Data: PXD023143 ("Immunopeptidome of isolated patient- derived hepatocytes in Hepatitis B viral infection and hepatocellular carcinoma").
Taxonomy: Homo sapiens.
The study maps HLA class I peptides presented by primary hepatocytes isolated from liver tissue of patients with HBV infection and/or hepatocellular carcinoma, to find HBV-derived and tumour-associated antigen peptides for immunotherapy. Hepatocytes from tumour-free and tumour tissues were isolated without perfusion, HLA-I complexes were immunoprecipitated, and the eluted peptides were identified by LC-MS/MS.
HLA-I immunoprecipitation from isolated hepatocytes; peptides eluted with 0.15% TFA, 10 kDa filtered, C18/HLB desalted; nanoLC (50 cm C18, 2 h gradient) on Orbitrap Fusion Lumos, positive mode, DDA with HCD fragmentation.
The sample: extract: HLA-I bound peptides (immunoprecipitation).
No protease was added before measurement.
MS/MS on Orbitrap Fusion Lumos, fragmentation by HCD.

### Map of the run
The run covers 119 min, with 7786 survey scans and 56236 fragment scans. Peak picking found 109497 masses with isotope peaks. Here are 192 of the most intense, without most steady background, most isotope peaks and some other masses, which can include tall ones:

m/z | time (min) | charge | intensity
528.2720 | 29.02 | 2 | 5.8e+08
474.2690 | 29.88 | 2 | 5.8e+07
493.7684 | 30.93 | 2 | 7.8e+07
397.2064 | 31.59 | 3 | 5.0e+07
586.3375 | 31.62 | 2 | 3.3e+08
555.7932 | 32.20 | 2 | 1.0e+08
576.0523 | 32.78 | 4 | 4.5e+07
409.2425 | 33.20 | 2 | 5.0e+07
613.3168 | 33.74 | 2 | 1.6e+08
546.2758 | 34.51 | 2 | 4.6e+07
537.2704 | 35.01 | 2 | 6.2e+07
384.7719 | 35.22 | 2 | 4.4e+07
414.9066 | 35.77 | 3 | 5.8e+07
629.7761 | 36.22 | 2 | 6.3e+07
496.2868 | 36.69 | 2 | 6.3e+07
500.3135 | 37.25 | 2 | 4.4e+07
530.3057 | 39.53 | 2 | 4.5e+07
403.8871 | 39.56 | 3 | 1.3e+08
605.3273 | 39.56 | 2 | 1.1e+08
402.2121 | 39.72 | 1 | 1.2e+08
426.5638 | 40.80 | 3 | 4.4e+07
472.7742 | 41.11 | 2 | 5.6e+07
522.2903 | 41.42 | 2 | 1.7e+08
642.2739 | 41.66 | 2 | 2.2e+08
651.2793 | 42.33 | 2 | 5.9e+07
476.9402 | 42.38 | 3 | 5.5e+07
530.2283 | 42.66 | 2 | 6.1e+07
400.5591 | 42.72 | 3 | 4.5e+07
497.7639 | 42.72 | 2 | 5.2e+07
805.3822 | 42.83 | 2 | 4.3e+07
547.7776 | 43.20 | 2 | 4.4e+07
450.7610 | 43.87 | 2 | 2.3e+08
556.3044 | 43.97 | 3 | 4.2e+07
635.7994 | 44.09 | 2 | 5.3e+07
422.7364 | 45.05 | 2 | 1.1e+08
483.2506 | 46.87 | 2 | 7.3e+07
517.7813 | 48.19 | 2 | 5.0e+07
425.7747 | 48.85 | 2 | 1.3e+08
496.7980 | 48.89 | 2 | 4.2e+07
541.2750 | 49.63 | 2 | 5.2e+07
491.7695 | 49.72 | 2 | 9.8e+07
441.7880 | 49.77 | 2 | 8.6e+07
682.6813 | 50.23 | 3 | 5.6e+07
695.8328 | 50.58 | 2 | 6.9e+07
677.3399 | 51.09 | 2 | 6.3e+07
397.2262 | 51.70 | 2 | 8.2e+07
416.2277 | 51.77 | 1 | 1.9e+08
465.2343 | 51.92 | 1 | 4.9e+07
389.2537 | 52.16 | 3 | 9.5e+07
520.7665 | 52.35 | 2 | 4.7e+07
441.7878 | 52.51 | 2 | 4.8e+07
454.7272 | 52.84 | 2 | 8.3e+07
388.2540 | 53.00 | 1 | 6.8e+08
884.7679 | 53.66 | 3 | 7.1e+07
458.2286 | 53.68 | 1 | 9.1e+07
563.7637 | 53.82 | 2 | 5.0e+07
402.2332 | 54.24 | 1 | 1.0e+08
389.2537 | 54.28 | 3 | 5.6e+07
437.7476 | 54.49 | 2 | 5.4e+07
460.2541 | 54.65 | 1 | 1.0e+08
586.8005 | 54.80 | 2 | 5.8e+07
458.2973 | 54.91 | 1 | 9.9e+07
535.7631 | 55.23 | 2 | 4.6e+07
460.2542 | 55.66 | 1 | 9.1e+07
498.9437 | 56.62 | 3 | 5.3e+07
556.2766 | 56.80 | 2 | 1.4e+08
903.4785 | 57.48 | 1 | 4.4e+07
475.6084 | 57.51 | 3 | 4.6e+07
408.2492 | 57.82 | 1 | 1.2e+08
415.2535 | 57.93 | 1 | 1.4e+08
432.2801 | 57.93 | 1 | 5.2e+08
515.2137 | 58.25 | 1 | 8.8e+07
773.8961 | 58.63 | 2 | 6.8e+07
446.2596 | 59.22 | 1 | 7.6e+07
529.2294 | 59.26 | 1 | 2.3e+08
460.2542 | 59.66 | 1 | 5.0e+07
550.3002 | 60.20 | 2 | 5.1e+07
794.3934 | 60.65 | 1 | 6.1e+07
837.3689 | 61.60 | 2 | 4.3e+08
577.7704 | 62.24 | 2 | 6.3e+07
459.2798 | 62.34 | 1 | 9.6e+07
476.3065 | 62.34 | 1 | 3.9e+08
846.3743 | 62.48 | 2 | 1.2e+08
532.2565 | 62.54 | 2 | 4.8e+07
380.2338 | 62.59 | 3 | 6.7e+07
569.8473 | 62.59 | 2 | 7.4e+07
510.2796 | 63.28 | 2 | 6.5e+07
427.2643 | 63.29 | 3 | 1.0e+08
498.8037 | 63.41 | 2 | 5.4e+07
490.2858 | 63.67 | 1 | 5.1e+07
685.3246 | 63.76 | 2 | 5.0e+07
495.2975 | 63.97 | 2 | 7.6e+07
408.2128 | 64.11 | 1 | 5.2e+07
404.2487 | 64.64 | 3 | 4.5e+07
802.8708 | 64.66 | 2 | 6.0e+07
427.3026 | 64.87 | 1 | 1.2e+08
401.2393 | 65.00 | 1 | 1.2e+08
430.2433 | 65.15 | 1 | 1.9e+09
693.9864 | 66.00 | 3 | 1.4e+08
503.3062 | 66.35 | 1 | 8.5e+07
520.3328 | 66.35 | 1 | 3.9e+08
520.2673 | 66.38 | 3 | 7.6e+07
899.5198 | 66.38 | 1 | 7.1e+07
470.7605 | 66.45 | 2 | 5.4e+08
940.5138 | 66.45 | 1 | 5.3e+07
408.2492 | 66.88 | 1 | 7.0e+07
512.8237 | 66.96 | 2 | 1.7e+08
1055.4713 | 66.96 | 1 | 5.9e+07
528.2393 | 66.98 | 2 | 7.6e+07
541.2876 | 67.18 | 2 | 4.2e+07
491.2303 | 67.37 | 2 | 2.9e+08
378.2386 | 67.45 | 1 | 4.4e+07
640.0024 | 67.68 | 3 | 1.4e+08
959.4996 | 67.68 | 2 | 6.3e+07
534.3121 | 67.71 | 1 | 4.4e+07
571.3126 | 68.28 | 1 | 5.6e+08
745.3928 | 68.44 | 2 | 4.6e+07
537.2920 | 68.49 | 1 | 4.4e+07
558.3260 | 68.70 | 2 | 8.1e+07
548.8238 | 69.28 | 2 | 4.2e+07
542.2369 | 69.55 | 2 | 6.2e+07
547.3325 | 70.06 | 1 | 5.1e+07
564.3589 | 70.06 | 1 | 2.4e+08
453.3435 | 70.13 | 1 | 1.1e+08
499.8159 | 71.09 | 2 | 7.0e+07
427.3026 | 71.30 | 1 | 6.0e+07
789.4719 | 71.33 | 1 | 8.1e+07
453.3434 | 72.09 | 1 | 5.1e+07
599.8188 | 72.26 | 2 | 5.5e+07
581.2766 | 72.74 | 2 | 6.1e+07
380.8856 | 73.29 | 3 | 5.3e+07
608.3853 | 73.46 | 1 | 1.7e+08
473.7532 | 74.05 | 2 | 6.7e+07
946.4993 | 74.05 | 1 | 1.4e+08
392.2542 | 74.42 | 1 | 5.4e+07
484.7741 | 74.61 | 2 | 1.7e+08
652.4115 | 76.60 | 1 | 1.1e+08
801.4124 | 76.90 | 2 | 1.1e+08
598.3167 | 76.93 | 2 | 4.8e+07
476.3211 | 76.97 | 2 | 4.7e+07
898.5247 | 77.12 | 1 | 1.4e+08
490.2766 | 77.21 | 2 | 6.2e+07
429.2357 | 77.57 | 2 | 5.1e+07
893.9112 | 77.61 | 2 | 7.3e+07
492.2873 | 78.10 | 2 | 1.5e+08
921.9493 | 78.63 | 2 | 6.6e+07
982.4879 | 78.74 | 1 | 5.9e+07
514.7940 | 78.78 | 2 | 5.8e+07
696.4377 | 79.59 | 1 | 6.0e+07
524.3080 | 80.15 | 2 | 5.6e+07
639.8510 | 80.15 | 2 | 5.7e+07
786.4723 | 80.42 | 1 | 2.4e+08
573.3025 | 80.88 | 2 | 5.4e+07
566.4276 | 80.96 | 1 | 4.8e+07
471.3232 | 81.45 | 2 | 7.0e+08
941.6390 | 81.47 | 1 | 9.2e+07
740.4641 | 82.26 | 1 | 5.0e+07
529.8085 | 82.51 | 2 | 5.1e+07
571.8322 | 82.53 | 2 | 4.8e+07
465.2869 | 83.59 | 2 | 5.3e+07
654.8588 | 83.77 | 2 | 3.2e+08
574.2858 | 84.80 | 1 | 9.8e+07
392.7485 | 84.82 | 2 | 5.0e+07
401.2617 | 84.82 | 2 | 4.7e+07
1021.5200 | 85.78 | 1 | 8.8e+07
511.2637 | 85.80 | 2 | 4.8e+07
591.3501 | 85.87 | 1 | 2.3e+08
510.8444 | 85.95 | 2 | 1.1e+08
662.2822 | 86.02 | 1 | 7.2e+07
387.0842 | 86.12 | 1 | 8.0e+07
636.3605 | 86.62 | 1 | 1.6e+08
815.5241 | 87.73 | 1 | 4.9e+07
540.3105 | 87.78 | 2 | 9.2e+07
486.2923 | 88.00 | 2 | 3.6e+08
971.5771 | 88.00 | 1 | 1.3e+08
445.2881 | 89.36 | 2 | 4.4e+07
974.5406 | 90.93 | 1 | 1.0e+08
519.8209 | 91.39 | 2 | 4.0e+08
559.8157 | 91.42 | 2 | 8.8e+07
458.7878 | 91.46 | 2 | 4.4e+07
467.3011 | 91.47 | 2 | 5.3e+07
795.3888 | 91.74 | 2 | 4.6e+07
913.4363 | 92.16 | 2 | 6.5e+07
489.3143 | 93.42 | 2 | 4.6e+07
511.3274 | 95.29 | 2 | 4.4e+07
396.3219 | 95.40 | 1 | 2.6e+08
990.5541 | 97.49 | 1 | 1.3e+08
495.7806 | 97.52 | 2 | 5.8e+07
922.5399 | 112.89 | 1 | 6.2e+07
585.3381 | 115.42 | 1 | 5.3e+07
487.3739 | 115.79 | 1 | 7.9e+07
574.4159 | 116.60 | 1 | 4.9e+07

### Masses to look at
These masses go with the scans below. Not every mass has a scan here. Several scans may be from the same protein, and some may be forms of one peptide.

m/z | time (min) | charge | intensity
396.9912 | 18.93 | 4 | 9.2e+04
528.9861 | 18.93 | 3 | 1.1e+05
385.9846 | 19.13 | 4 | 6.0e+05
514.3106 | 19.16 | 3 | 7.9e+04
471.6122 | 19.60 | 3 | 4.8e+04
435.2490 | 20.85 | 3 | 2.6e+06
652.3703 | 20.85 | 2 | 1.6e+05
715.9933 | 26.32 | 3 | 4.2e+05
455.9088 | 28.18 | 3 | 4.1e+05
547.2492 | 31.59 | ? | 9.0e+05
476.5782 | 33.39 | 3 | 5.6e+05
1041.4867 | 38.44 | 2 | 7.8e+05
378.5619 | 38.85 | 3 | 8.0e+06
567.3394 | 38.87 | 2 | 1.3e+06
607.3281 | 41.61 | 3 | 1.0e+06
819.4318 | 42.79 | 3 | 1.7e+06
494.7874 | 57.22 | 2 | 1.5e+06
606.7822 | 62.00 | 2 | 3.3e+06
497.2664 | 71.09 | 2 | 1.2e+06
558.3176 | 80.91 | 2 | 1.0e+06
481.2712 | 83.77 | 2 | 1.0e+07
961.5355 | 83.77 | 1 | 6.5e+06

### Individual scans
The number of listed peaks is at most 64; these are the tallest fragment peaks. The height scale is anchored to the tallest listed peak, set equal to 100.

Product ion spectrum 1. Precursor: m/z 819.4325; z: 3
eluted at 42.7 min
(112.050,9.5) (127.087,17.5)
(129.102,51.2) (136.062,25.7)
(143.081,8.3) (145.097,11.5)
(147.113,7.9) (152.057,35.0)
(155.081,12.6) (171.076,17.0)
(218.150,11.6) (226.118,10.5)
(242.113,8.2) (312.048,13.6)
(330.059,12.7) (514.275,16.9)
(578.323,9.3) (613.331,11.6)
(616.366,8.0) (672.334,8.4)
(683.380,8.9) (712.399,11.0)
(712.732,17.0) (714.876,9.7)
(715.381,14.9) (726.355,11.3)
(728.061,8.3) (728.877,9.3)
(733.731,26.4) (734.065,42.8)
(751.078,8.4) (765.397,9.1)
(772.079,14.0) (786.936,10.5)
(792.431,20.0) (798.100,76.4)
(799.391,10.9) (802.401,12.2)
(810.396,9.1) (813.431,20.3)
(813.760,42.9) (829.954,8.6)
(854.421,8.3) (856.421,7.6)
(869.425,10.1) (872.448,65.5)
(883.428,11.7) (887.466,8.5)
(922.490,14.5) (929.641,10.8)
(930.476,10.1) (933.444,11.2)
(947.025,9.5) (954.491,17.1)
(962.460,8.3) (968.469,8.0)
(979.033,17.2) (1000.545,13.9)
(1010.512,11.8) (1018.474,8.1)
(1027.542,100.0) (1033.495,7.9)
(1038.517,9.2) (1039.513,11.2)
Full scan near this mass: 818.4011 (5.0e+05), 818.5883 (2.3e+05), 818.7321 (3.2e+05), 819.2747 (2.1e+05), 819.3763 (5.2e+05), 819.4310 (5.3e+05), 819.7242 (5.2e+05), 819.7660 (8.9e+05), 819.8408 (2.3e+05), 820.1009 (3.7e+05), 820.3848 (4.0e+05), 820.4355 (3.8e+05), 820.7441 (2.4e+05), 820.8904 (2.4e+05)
Peptide: unidentified

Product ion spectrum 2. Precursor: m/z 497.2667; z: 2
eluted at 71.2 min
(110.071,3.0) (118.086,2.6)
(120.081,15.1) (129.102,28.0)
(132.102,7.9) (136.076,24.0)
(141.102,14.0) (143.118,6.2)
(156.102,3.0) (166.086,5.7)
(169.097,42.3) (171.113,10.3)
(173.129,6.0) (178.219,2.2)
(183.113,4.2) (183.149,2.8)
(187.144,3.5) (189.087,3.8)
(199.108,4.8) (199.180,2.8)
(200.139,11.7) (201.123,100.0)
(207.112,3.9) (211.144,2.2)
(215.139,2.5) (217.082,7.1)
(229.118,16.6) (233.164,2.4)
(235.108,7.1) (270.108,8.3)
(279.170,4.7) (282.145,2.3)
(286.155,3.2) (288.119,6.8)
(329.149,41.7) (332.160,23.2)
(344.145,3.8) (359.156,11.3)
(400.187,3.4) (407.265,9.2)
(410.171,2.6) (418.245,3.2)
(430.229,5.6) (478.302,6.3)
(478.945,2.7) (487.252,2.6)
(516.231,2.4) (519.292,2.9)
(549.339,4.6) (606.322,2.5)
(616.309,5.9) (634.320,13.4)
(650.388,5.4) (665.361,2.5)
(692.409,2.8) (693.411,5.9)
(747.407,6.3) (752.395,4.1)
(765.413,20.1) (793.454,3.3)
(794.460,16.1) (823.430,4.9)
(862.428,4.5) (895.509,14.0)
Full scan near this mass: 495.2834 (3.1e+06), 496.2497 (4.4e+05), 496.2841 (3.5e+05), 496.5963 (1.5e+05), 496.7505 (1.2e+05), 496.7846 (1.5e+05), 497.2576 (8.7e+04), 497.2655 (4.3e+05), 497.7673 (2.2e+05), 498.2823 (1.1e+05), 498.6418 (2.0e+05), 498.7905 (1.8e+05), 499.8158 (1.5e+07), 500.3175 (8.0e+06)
Peptide: DIDTAAKFI
Confidence in the match: near certain, 99%
Close rivals: n/a
Fragment assignments: y1 (132.102); y2 (279.170); y3 (407.265); y4 (478.302); y5 (549.339); y6 (650.388); y7 (765.413); b2 (229.118); b3 (344.145); b5 (516.231); b8 (862.428); y7-H2O (747.407); a2 (201.123); int(DTA-H2O) (270.108); int(DTA) (288.119); int(DTAA) (359.156); int(AAKF) (418.245); immonium F (120.081)

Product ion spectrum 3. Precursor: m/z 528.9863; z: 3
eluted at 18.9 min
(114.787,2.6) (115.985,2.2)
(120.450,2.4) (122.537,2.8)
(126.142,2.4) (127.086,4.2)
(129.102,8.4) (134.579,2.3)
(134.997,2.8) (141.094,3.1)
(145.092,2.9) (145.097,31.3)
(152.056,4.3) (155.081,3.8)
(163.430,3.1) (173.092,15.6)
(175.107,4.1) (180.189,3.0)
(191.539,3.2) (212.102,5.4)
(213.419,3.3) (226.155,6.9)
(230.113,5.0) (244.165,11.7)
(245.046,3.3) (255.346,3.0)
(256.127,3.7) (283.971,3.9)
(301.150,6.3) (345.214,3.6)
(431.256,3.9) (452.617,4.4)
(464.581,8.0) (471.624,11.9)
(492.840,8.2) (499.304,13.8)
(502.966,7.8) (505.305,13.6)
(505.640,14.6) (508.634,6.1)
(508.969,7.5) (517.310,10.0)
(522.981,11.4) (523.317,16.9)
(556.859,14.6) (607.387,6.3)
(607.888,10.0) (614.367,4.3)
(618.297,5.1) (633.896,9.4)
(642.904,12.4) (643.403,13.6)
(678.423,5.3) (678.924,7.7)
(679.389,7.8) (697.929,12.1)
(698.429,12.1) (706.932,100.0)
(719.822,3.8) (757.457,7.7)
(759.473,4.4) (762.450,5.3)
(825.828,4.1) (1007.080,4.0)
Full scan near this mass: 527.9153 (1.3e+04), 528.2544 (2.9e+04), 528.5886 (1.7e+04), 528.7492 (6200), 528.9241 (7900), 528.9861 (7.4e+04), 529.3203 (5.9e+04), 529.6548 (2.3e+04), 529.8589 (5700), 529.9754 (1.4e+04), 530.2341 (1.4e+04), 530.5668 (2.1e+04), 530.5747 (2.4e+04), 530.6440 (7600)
Peptide: ATGAATPKKSAKKTPK
Confidence in the match: near certain, 99%
Close rivals: n/a
Fragment assignments: y2 (244.165); y3 (345.214); y7 (759.473); y10 2+ (556.859); y11 2+ (607.387); y12 2+ (642.904); y13 2+ (678.423); y13 3+ (452.617); y14 2+ (706.932); y14 3+ (471.624); y15 2+ (757.457); y15 3+ (505.305); b2 (173.092); b3 (230.113); b4 (301.150); y1-H2O (129.102); y2-H2O (226.155); y12-H2O 2+ (633.896); y14-H2O 2+ (697.929); b2-H2O (155.081); b3-H2O (212.102); a2 (145.097); precursor-H2O 3+ (522.981); y15 3+ iso1 (505.640); precursor-H2O 3+ iso1 (523.317); y12 2+ iso1 (643.403); y13 2+ iso1 (678.924); y14-H2O 2+ iso1 (698.429)

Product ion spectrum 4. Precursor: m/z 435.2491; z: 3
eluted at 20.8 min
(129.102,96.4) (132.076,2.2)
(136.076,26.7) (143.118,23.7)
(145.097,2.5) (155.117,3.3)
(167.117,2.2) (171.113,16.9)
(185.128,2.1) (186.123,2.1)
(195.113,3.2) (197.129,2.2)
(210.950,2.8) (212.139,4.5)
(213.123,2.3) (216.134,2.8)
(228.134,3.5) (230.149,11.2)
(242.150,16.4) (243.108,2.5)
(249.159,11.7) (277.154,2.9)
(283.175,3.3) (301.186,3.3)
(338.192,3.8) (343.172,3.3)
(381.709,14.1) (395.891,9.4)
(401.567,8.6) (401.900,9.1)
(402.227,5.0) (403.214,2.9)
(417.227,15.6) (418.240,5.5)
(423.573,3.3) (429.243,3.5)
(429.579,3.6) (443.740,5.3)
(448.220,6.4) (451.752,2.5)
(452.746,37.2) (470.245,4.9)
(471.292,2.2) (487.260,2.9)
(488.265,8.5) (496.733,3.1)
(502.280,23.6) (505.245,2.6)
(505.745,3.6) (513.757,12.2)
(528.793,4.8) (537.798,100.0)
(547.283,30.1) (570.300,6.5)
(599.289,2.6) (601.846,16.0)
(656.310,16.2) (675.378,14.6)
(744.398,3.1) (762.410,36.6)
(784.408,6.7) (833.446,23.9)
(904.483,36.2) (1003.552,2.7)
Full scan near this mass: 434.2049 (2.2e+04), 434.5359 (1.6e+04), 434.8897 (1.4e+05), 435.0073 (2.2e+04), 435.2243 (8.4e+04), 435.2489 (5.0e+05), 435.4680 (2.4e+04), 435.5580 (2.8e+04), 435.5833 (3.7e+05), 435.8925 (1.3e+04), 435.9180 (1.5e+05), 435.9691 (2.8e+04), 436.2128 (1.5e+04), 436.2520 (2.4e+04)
Peptide: TKAVAASKERSGV
Confidence in the match: near certain, 99%
Close rivals: n/a
Fragment assignments: y4 (418.240); y5 (547.283); y6 (675.378); y6 2+ (338.192); y7 (762.410); y7 2+ (381.709); y8 (833.446); y8 2+ (417.227); y9 (904.483); y9 2+ (452.746); y10 (1003.552); y10 2+ (502.280); y11 2+ (537.798); y12 2+ (601.846); y12 3+ (401.567); b2 (230.149); b3 (301.186); b5 (471.292); y7-H2O (744.398); y9-H2O 2+ (443.740); y11-H2O 2+ (528.793); b2-H2O (212.139); b2-NH3 (213.123); b3-H2O (283.175); precursor-H2O 3+ (429.243); int(AV-CO) (143.118); int(AV) (171.113); int(SK) (216.134); int(AVA) (242.150); y12 3+ iso1 (401.900); precursor-H2O 3+ iso1 (429.579)

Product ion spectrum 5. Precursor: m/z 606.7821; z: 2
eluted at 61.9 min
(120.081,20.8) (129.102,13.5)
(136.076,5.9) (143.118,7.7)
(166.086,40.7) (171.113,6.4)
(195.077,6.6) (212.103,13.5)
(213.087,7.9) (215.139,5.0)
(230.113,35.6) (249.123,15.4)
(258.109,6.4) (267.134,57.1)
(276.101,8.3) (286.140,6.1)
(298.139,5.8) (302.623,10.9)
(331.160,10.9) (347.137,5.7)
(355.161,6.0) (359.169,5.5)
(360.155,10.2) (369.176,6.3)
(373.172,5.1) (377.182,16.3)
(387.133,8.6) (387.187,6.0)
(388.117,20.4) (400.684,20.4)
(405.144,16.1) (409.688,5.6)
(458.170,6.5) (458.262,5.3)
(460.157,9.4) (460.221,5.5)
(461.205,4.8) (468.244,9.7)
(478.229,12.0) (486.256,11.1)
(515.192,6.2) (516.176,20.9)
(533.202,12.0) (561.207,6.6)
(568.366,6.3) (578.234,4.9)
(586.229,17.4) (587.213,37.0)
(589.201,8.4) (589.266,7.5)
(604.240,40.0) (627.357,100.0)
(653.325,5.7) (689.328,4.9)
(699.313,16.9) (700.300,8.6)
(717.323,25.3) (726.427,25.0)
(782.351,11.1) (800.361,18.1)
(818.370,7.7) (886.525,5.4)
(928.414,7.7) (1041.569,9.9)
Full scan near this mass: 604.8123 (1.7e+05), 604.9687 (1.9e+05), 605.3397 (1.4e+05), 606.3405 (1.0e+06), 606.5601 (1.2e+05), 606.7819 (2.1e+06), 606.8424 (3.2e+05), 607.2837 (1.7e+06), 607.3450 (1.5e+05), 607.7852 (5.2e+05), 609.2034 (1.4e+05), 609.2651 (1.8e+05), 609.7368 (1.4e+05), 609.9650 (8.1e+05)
Peptide: QEM[Oxidation]QALTQTF
Confidence in the match: near certain, 99%
Close rivals: n/a
Fragment assignments: y1 (166.086); y2 (267.134); b2 (258.109); b3 (405.144); b4 (533.202); b5 (604.240); b6 (717.323); b7 (818.370); y2-H2O (249.123); y3-H2O (377.182); y4-H2O (478.229); b3-H2O (387.133); b3-NH3 (388.117); b4-H2O (515.192); b4-NH3 (516.176); b5-H2O (586.229); b5-NH3 (587.213); b6-CH4SO (653.325); b6-H2O (699.313); b6-NH3 (700.300); b7-H2O (800.361); b8-H2O (928.414); a2 (230.113); a6 (689.328); int(LT) (215.139); int(M[Oxidation]Q) (276.101); int(TQT) (331.160); int(M[Oxidation]QA) (347.137); int(M[Oxidation]QAL) (460.221); immonium F (120.081)

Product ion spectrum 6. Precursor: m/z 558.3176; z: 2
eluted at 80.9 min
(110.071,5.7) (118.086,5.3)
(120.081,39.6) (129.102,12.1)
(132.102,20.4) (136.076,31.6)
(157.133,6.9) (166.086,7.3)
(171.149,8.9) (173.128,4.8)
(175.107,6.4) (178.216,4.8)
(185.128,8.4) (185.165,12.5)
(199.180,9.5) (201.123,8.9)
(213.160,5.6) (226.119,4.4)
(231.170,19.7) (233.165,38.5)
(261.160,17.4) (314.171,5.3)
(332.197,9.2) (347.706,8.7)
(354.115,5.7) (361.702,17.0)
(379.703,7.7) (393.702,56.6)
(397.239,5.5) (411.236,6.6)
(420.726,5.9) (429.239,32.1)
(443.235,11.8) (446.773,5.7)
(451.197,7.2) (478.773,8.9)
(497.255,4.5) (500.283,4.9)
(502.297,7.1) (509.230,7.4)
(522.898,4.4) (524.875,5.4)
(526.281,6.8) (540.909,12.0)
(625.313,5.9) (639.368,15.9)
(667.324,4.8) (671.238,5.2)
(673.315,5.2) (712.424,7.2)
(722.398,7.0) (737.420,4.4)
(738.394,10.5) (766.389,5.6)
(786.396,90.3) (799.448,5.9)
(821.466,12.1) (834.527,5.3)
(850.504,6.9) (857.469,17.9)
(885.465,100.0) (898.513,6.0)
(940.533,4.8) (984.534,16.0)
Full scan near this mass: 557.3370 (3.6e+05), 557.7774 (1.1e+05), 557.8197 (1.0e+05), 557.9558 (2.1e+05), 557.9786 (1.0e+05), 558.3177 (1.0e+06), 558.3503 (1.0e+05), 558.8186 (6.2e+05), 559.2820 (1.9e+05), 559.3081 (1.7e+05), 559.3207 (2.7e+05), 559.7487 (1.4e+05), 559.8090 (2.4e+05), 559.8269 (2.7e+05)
Peptide: FLQHLM[Oxidation]VVL
Confidence in the match: near certain, 99%
Close rivals: n/a
Fragment assignments: y1 (132.102); y2 (231.170); b2 (261.160); b4 (526.281); b6 (786.396); b6 2+ (393.702); b7 (885.465); b7 2+ (443.235); b8 (984.534); y2-H2O (213.160); b6-CH4SO (722.398); b7-CH4SO (821.466); a2 (233.165); a7 (857.469); int(HLM[Oxidation]V) (497.255); immonium H (110.071); immonium F (120.081)

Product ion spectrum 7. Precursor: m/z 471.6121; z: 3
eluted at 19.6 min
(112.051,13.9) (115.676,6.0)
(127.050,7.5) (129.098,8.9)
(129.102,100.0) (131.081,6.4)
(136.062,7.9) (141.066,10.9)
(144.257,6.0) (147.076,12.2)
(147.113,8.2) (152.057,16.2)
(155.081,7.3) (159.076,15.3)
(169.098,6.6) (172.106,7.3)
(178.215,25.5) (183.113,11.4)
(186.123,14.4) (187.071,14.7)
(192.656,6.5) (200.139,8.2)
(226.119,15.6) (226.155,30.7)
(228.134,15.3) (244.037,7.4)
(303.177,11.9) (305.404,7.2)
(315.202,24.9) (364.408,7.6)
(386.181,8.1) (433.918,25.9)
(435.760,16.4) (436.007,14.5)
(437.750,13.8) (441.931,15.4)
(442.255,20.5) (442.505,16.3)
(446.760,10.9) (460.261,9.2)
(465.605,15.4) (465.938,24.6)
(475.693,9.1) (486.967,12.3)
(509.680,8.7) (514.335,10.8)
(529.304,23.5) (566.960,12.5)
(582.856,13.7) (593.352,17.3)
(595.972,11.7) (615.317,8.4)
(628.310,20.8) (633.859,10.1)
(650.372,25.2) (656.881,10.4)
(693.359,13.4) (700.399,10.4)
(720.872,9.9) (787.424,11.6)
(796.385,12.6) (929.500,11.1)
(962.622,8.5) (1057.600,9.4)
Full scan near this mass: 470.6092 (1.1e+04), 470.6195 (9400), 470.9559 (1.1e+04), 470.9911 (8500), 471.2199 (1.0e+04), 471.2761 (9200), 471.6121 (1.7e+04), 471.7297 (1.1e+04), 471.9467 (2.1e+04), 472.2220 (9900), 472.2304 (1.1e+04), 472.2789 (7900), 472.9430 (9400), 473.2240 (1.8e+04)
Peptide: LNKKAASGEAKPKA
Confidence in the match: near certain, 99%
Close rivals: n/a
Fragment assignments: y3 (315.202); y5 (514.335); y7 (700.399); y8 (787.424); y10 (929.500); y11 (1057.600); y11 2+ (529.304); y12 2+ (593.352); y13 2+ (650.372); y13 3+ (433.918); b2 (228.134); a2 (200.139); precursor-H2O 3+ (465.605); precursor-NH3 3+ (465.938)

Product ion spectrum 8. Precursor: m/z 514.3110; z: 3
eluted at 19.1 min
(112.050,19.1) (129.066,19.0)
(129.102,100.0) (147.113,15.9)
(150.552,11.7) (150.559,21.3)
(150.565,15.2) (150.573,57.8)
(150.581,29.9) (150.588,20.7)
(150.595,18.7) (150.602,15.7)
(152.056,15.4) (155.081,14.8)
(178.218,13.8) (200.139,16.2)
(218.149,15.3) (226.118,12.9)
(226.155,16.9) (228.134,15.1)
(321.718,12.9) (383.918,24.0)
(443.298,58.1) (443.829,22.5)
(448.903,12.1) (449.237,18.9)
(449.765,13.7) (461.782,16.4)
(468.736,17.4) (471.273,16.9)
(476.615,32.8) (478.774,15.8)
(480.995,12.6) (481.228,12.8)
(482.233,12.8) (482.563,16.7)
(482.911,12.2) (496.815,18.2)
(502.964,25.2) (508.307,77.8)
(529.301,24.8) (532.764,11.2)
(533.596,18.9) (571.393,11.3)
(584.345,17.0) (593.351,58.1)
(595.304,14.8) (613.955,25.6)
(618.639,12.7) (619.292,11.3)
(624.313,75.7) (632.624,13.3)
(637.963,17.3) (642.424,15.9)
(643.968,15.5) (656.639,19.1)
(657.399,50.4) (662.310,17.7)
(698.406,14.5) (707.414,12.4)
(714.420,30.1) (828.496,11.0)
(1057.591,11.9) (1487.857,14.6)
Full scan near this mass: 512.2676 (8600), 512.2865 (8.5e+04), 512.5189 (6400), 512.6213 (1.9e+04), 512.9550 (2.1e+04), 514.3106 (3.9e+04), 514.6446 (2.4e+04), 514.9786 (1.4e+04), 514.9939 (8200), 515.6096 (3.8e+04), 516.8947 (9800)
Compared with scan 7, the neutral mass is about 128.10 Da heavier. Recurring here: scan 7's b2. Moved by the same mass, divided by the ion's charge: that scan's y3 to 443.298 (y4 here), y5 to 642.424 (y6 here), y7 to 828.496 (y8 here), y10 to 1057.591 (y11 here), y11 2+ to 593.351 (y12 2+ here).
Peptide: LNKKAASGEAKPKAK
Confidence in the match: near certain, 99%
Close rivals: n/a
Fragment assignments: y1 (147.113); y2 (218.149); y4 (443.298); y5 (571.393); y6 (642.424); y6 2+ (321.718); y8 (828.496); y11 (1057.591); y11 2+ (529.301); y12 2+ (593.351); y13 2+ (657.399); y14 2+ (714.420); y14 3+ (476.615); b2 (228.134); y1-H2O (129.102); y12-H2O 2+ (584.345); a2 (200.139); precursor-H2O 3+ (508.307)

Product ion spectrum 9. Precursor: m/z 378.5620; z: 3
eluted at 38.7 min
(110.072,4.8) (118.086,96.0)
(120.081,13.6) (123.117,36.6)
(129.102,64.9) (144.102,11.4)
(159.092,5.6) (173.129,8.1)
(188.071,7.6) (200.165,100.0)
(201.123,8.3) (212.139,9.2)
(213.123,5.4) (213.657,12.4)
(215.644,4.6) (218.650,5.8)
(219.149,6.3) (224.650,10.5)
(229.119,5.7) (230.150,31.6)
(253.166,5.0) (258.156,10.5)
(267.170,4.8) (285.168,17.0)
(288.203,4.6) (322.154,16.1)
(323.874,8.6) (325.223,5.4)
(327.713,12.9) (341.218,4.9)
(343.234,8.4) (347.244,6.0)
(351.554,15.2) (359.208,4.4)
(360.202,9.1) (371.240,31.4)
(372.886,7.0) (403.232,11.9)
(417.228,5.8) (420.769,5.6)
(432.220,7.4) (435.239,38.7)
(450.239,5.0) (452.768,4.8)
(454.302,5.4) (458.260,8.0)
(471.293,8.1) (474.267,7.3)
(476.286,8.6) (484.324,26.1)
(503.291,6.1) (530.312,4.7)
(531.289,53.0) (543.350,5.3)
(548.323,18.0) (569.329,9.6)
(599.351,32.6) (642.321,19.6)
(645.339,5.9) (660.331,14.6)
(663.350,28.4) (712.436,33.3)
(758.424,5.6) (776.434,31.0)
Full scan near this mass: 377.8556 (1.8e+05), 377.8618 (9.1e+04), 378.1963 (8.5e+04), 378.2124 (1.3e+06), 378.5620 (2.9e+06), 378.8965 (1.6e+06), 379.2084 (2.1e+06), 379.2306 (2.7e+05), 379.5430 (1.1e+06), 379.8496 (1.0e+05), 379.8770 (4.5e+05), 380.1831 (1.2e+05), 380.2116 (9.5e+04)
Peptide: KTKIDIIRM[Oxidation]
Confidence in the match: near certain, 98%
Close rivals: n/a
Fragment assignments: y2 (322.154); y3 (435.239); y4 (548.323); y5 (663.350); y6 (776.434); y7 2+ (452.768); y8 2+ (503.291); b2 (230.150); y2-CH4SO (258.156); y3-CH4SO (371.240); y3-H2O (417.228); y4-CH4SO (484.324); y4-H2O (530.312); y5-CH4SO (599.351); y5-H2O (645.339); y6-CH4SO (712.436); y6-H2O (758.424); y7-CH4SO 2+ (420.769); y8-CH4SO 2+ (471.293); b2-H2O (212.139); b2-NH3 (213.123); b3-NH3 (341.218); b4-NH3 (454.302); b5-NH3 (569.329); b5-NH3 2+ (285.168); precursor-NH3 3+ (372.886); int(TKI-H2O) (325.223); int(TKI) (343.234); int(TKID) (458.260)

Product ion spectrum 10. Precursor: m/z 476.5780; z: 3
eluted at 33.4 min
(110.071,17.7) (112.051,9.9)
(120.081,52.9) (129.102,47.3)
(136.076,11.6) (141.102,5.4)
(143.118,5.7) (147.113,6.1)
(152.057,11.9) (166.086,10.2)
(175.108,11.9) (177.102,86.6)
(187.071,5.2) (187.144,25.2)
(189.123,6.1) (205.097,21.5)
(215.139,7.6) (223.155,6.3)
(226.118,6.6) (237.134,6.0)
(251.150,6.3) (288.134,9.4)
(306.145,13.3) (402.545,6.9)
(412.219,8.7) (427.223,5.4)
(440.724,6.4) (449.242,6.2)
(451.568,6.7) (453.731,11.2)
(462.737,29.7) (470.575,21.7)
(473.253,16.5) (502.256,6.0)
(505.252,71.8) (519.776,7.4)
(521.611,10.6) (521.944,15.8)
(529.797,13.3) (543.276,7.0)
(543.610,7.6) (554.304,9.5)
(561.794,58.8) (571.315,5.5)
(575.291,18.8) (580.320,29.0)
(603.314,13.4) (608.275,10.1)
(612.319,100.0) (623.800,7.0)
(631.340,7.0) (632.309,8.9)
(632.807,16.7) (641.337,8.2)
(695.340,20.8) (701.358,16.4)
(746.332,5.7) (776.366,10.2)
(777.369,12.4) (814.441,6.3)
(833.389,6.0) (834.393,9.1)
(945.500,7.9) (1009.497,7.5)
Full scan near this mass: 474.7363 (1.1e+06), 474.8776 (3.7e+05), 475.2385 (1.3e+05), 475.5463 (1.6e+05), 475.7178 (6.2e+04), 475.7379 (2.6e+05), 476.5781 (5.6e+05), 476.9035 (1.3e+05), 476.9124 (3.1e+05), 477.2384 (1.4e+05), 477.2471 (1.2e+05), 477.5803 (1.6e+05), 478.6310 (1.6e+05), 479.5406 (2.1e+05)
Peptide: GFTLGEKGEKM[Oxidation]SK
Confidence in the match: near certain, 99%
Close rivals: n/a
Fragment assignments: y1 (147.113); y6 (695.340); y7 2+ (412.219); y9 (1009.497); y9 2+ (505.252); y10 2+ (561.794); y11 2+ (612.319); b2 (205.097); b3 (306.145); y1-H2O (129.102); y6-CH4SO (631.340); y9-CH4SO (945.500); y9-CH4SO 2+ (473.253); y10-CH4SO 2+ (529.797); y11-CH4SO 2+ (580.320); y11-H2O 2+ (603.314); b3-H2O (288.134); b12-H2O 2+ (632.309); a2 (177.102); precursor-H2O 3+ (470.575); int(GE) (187.071); int(TL-CO) (187.144); int(TL) (215.139); immonium F (120.081)

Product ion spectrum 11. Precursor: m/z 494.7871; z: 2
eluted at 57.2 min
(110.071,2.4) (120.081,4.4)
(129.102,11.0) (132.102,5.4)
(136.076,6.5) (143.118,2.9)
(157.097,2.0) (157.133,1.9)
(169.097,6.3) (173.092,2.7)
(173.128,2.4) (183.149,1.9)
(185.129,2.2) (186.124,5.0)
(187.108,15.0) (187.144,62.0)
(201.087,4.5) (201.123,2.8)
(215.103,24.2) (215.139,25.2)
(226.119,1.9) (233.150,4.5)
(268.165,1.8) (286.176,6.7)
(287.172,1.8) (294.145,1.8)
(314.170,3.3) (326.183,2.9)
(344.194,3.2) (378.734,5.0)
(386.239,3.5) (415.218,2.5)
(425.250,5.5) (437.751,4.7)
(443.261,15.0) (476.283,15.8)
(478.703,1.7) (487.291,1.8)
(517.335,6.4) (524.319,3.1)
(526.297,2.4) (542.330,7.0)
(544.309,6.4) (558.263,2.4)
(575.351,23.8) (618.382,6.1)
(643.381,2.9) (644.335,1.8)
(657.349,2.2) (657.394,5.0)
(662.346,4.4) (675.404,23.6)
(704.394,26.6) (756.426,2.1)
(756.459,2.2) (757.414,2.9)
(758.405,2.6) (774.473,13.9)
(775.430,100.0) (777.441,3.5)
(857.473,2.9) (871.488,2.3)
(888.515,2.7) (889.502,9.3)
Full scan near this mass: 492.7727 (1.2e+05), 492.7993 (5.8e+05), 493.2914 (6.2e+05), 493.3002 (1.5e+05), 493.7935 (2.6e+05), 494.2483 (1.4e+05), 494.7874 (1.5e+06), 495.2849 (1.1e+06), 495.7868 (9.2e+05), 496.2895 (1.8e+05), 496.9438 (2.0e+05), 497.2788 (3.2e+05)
Peptide: VDVGTGKVTL
Confidence in the match: near certain, 99%
Close rivals: n/a
Fragment assignments: y1 (132.102); y2 (233.150); y5 (517.335); y6 (618.382); y7 (675.404); y8 (774.473); y9 (889.502); b2 (215.103); b3 (314.170); b8 (756.426); b9 (857.473); y2-H2O (215.139); y7-H2O (657.394); y8-H2O (756.459); y8-H2O 2+ (378.734); y9-H2O (871.488); a2 (187.108); a3 (286.176); int(TGK) (287.172); int(GTGK) (344.194); int(TGKV) (386.239)
Probable second peptide in the scan: TLAEVSTRL (2+, m/z 495.29): b4 (415.218); y4 (476.283); y5 (575.351); y6 (704.394); y7 (775.430); y8 (888.515)

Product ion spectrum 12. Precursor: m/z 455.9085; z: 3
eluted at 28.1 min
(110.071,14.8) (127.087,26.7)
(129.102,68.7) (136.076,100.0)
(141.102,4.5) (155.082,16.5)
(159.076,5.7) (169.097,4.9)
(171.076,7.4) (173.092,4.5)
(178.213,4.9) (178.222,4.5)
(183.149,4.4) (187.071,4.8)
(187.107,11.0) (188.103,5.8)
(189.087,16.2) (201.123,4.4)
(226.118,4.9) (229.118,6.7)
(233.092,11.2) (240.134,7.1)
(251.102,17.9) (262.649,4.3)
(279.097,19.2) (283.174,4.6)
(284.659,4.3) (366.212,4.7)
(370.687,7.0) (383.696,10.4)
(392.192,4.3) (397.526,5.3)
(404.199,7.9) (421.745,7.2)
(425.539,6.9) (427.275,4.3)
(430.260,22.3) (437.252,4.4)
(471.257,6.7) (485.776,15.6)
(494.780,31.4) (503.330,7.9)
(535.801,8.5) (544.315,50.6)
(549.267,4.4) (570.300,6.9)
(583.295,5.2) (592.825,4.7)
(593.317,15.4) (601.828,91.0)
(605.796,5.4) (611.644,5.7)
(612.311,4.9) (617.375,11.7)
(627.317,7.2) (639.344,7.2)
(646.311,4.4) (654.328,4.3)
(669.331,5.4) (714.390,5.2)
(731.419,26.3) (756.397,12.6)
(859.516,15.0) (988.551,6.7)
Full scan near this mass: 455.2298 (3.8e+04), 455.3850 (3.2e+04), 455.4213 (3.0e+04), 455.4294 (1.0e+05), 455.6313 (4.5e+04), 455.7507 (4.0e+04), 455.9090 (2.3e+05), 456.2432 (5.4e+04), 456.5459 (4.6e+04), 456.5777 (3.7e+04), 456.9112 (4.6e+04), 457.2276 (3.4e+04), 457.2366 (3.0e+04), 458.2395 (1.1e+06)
Peptide: YDVEKNNSRIK
Confidence in the match: near certain, 99%
Close rivals: n/a
Fragment assignments: y4 (503.330); y5 (617.375); y6 (731.419); y6 2+ (366.212); y7 (859.516); y7 2+ (430.260); y8 (988.551); y8 2+ (494.780); y9 2+ (544.315); y10 2+ (601.828); b2 (279.097); y1-H2O (129.102); y6-NH3 (714.390); y7-NH3 2+ (421.745); y8-H2O 2+ (485.776); y9-NH3 2+ (535.801); y10-H2O 2+ (592.825); y10-NH3 2+ (593.317); a2 (251.102); int(VE-CO) (201.123); int(VE) (229.118); int(VEKN) (471.257); immonium Y (136.076)

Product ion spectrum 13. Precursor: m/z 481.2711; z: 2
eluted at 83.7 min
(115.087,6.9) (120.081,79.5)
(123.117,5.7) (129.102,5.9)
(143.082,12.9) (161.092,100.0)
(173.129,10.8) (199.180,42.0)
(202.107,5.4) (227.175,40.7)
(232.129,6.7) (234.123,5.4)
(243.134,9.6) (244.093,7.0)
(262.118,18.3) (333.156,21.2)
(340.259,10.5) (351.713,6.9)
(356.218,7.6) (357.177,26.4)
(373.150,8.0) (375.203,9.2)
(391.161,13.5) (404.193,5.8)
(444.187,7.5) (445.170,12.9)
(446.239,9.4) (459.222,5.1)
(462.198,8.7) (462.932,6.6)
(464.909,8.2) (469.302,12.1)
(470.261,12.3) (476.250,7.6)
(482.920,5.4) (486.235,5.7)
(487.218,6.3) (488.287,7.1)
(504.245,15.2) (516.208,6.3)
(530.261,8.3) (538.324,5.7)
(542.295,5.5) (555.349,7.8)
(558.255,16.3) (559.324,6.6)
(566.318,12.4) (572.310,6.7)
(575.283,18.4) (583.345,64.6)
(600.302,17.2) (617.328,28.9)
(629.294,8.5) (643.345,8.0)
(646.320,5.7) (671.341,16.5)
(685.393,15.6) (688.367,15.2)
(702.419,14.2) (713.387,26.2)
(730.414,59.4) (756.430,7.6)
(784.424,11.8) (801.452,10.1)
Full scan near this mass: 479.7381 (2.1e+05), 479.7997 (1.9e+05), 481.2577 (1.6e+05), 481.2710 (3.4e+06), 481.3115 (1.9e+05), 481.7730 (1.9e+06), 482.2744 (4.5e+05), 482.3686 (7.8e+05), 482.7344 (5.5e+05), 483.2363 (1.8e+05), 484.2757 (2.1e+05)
Peptide: ILLENFAAA
Confidence in the match: near certain, 99%
Close rivals: n/a
Fragment assignments: y2 (161.092); y3 (232.129); b2 (227.175); b3 (340.259); b4 (469.302); b5 (583.345); b6 (730.414); b7 (801.452); y2-H2O (143.082); b5-NH3 (566.318); b6-NH3 (713.387); b7-NH3 (784.424); a2 (199.180); a5 (555.349); a6 (702.419); int(NF-CO) (234.123); int(LE) (243.134); int(EN) (244.093); int(NF) (262.118); int(NFA) (333.156); int(LLE) (356.218); int(LEN) (357.177); int(ENF-H2O) (373.150); int(ENF) (391.161); int(NFAA) (404.193); int(ENFA) (462.198); int(LLEN) (470.261); int(LENF) (504.245); immonium F (120.081)

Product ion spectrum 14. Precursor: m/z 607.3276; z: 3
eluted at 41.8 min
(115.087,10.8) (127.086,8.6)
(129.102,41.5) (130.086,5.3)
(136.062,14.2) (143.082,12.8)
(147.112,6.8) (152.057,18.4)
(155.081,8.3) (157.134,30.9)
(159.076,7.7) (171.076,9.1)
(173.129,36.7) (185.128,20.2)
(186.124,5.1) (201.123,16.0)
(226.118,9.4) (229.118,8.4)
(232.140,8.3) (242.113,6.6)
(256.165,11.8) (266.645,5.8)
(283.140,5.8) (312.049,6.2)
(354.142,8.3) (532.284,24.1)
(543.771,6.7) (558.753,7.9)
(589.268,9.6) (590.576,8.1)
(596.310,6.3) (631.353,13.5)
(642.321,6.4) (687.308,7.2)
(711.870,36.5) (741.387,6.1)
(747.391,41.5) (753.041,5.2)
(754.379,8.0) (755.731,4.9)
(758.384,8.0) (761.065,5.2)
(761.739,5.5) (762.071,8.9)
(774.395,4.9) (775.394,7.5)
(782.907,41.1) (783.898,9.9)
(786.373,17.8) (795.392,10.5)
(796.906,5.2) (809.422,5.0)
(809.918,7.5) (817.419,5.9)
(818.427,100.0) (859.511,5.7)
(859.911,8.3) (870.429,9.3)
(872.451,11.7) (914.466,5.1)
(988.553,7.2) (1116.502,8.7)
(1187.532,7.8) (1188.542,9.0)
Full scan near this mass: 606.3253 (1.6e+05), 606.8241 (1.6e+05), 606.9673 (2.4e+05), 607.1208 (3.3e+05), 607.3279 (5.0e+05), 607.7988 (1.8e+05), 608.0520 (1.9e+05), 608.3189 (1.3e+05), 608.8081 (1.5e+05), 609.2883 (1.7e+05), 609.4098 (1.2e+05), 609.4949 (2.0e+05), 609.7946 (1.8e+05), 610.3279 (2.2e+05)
Peptide: ALAAAGYDVEKNNSRIK
Confidence in the match: very likely, 90%
Close rivals: n/a
Fragment assignments: y1 (147.112); y7 (859.511); y8 (988.553); y12 2+ (711.870); y13 2+ (747.391); y14 2+ (782.907); y15 2+ (818.427); b2 (185.128); b3 (256.165); y1-H2O (129.102); y1-NH3 (130.086); y14-NH3 2+ (774.395); y15-H2O 2+ (809.422); y15-NH3 2+ (809.918); a2 (157.134)

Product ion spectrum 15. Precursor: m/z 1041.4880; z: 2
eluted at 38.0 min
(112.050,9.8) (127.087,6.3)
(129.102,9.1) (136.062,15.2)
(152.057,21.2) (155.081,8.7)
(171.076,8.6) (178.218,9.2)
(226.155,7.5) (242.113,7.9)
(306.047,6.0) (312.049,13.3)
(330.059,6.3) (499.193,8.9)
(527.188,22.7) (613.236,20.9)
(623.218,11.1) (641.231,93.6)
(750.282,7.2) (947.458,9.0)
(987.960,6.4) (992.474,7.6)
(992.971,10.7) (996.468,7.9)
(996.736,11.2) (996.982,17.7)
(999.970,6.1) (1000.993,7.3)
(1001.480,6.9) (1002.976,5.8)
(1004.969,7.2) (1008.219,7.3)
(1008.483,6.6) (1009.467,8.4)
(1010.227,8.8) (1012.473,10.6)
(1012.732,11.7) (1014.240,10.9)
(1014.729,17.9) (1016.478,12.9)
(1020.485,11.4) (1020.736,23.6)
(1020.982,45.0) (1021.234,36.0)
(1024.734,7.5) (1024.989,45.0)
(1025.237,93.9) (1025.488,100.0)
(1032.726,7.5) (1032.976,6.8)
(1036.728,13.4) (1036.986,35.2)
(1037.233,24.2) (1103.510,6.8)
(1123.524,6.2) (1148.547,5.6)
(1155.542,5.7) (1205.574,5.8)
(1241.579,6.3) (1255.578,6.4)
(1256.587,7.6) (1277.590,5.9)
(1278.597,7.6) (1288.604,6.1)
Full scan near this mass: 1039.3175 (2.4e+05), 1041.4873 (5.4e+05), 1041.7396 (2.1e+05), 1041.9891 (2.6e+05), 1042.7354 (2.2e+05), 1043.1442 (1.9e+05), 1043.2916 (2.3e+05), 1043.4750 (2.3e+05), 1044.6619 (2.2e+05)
Peptide: not identified

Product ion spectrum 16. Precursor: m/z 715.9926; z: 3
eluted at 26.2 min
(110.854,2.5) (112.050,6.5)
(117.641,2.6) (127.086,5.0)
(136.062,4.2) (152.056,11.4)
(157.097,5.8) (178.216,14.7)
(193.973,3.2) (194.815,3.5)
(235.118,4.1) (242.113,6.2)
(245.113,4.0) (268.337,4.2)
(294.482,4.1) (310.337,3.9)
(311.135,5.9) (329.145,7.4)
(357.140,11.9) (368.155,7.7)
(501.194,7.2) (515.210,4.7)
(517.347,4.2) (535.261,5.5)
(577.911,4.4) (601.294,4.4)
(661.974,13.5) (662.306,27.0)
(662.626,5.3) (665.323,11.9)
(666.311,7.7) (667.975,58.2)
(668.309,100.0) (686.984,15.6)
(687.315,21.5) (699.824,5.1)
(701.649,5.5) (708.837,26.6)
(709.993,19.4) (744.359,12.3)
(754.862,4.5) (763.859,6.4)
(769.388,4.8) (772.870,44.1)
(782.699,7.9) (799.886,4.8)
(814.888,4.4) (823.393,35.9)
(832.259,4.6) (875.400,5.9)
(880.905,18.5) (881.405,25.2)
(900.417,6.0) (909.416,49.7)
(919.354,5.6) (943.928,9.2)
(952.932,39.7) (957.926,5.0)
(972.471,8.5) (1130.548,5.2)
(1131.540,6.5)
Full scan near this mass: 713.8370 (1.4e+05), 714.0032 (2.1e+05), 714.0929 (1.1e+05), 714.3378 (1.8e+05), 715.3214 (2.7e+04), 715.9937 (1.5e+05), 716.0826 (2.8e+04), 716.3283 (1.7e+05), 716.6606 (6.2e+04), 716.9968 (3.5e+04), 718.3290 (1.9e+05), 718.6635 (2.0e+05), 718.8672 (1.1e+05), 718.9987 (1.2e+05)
Peptide: no confident match

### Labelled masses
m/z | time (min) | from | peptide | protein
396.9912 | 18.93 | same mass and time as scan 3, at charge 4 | ATGAATPKKSAKKTPK | H1-4
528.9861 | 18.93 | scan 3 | ATGAATPKKSAKKTPK | H1-4
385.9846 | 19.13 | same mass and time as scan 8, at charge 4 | LNKKAASGEAKPKAK | H1-4 (or a close relative)
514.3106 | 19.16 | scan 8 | LNKKAASGEAKPKAK | H1-4 (or a close relative)
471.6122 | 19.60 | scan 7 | LNKKAASGEAKPKA | H1-4 (or a close relative)
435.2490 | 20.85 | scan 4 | TKAVAASKERSGV | H1-4 (or a close relative)
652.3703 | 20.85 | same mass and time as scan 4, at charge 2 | TKAVAASKERSGV | H1-4 (or a close relative)
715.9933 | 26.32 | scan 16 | unlabelled | -
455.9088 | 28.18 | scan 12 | YDVEKNNSRIK | H1-4 (or a close relative)
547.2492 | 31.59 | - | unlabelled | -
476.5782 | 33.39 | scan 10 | GFTLGEKGEKM[Oxidation]SK | IARS2
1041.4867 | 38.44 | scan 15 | unlabelled | -
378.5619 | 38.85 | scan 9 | KTKIDIIRM[Oxidation] | PKN1
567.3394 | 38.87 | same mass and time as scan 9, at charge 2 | KTKIDIIRM[Oxidation] | PKN1
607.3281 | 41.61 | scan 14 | ALAAAGYDVEKNNSRIK | H1-4 (or a close relative)
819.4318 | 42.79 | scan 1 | unlabelled | -
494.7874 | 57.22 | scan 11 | VDVGTGKVTL | SDHA
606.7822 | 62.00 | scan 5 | QEM[Oxidation]QALTQTF | FEZ1
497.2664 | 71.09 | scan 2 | DIDTAAKFI | ATP5MC1 (or a close relative)
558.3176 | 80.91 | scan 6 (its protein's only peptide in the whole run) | FLQHLM[Oxidation]VVL | NISCH (rests on one peptide)
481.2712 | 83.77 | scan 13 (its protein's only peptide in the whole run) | ILLENFAAA | SLC22A10 (rests on one peptide)
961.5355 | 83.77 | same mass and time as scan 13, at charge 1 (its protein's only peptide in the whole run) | ILLENFAAA | SLC22A10 (rests on one peptide)

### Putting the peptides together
- Scans 3, 4, 7, 8, 12 and 14: 6 peptides of Histone H1.4 (H1-4, P10412). These scans cover residues 45-57, 65-81, 107-121 and 141-156 of its 219 residues. 5 of the peptides could also come from a close relative.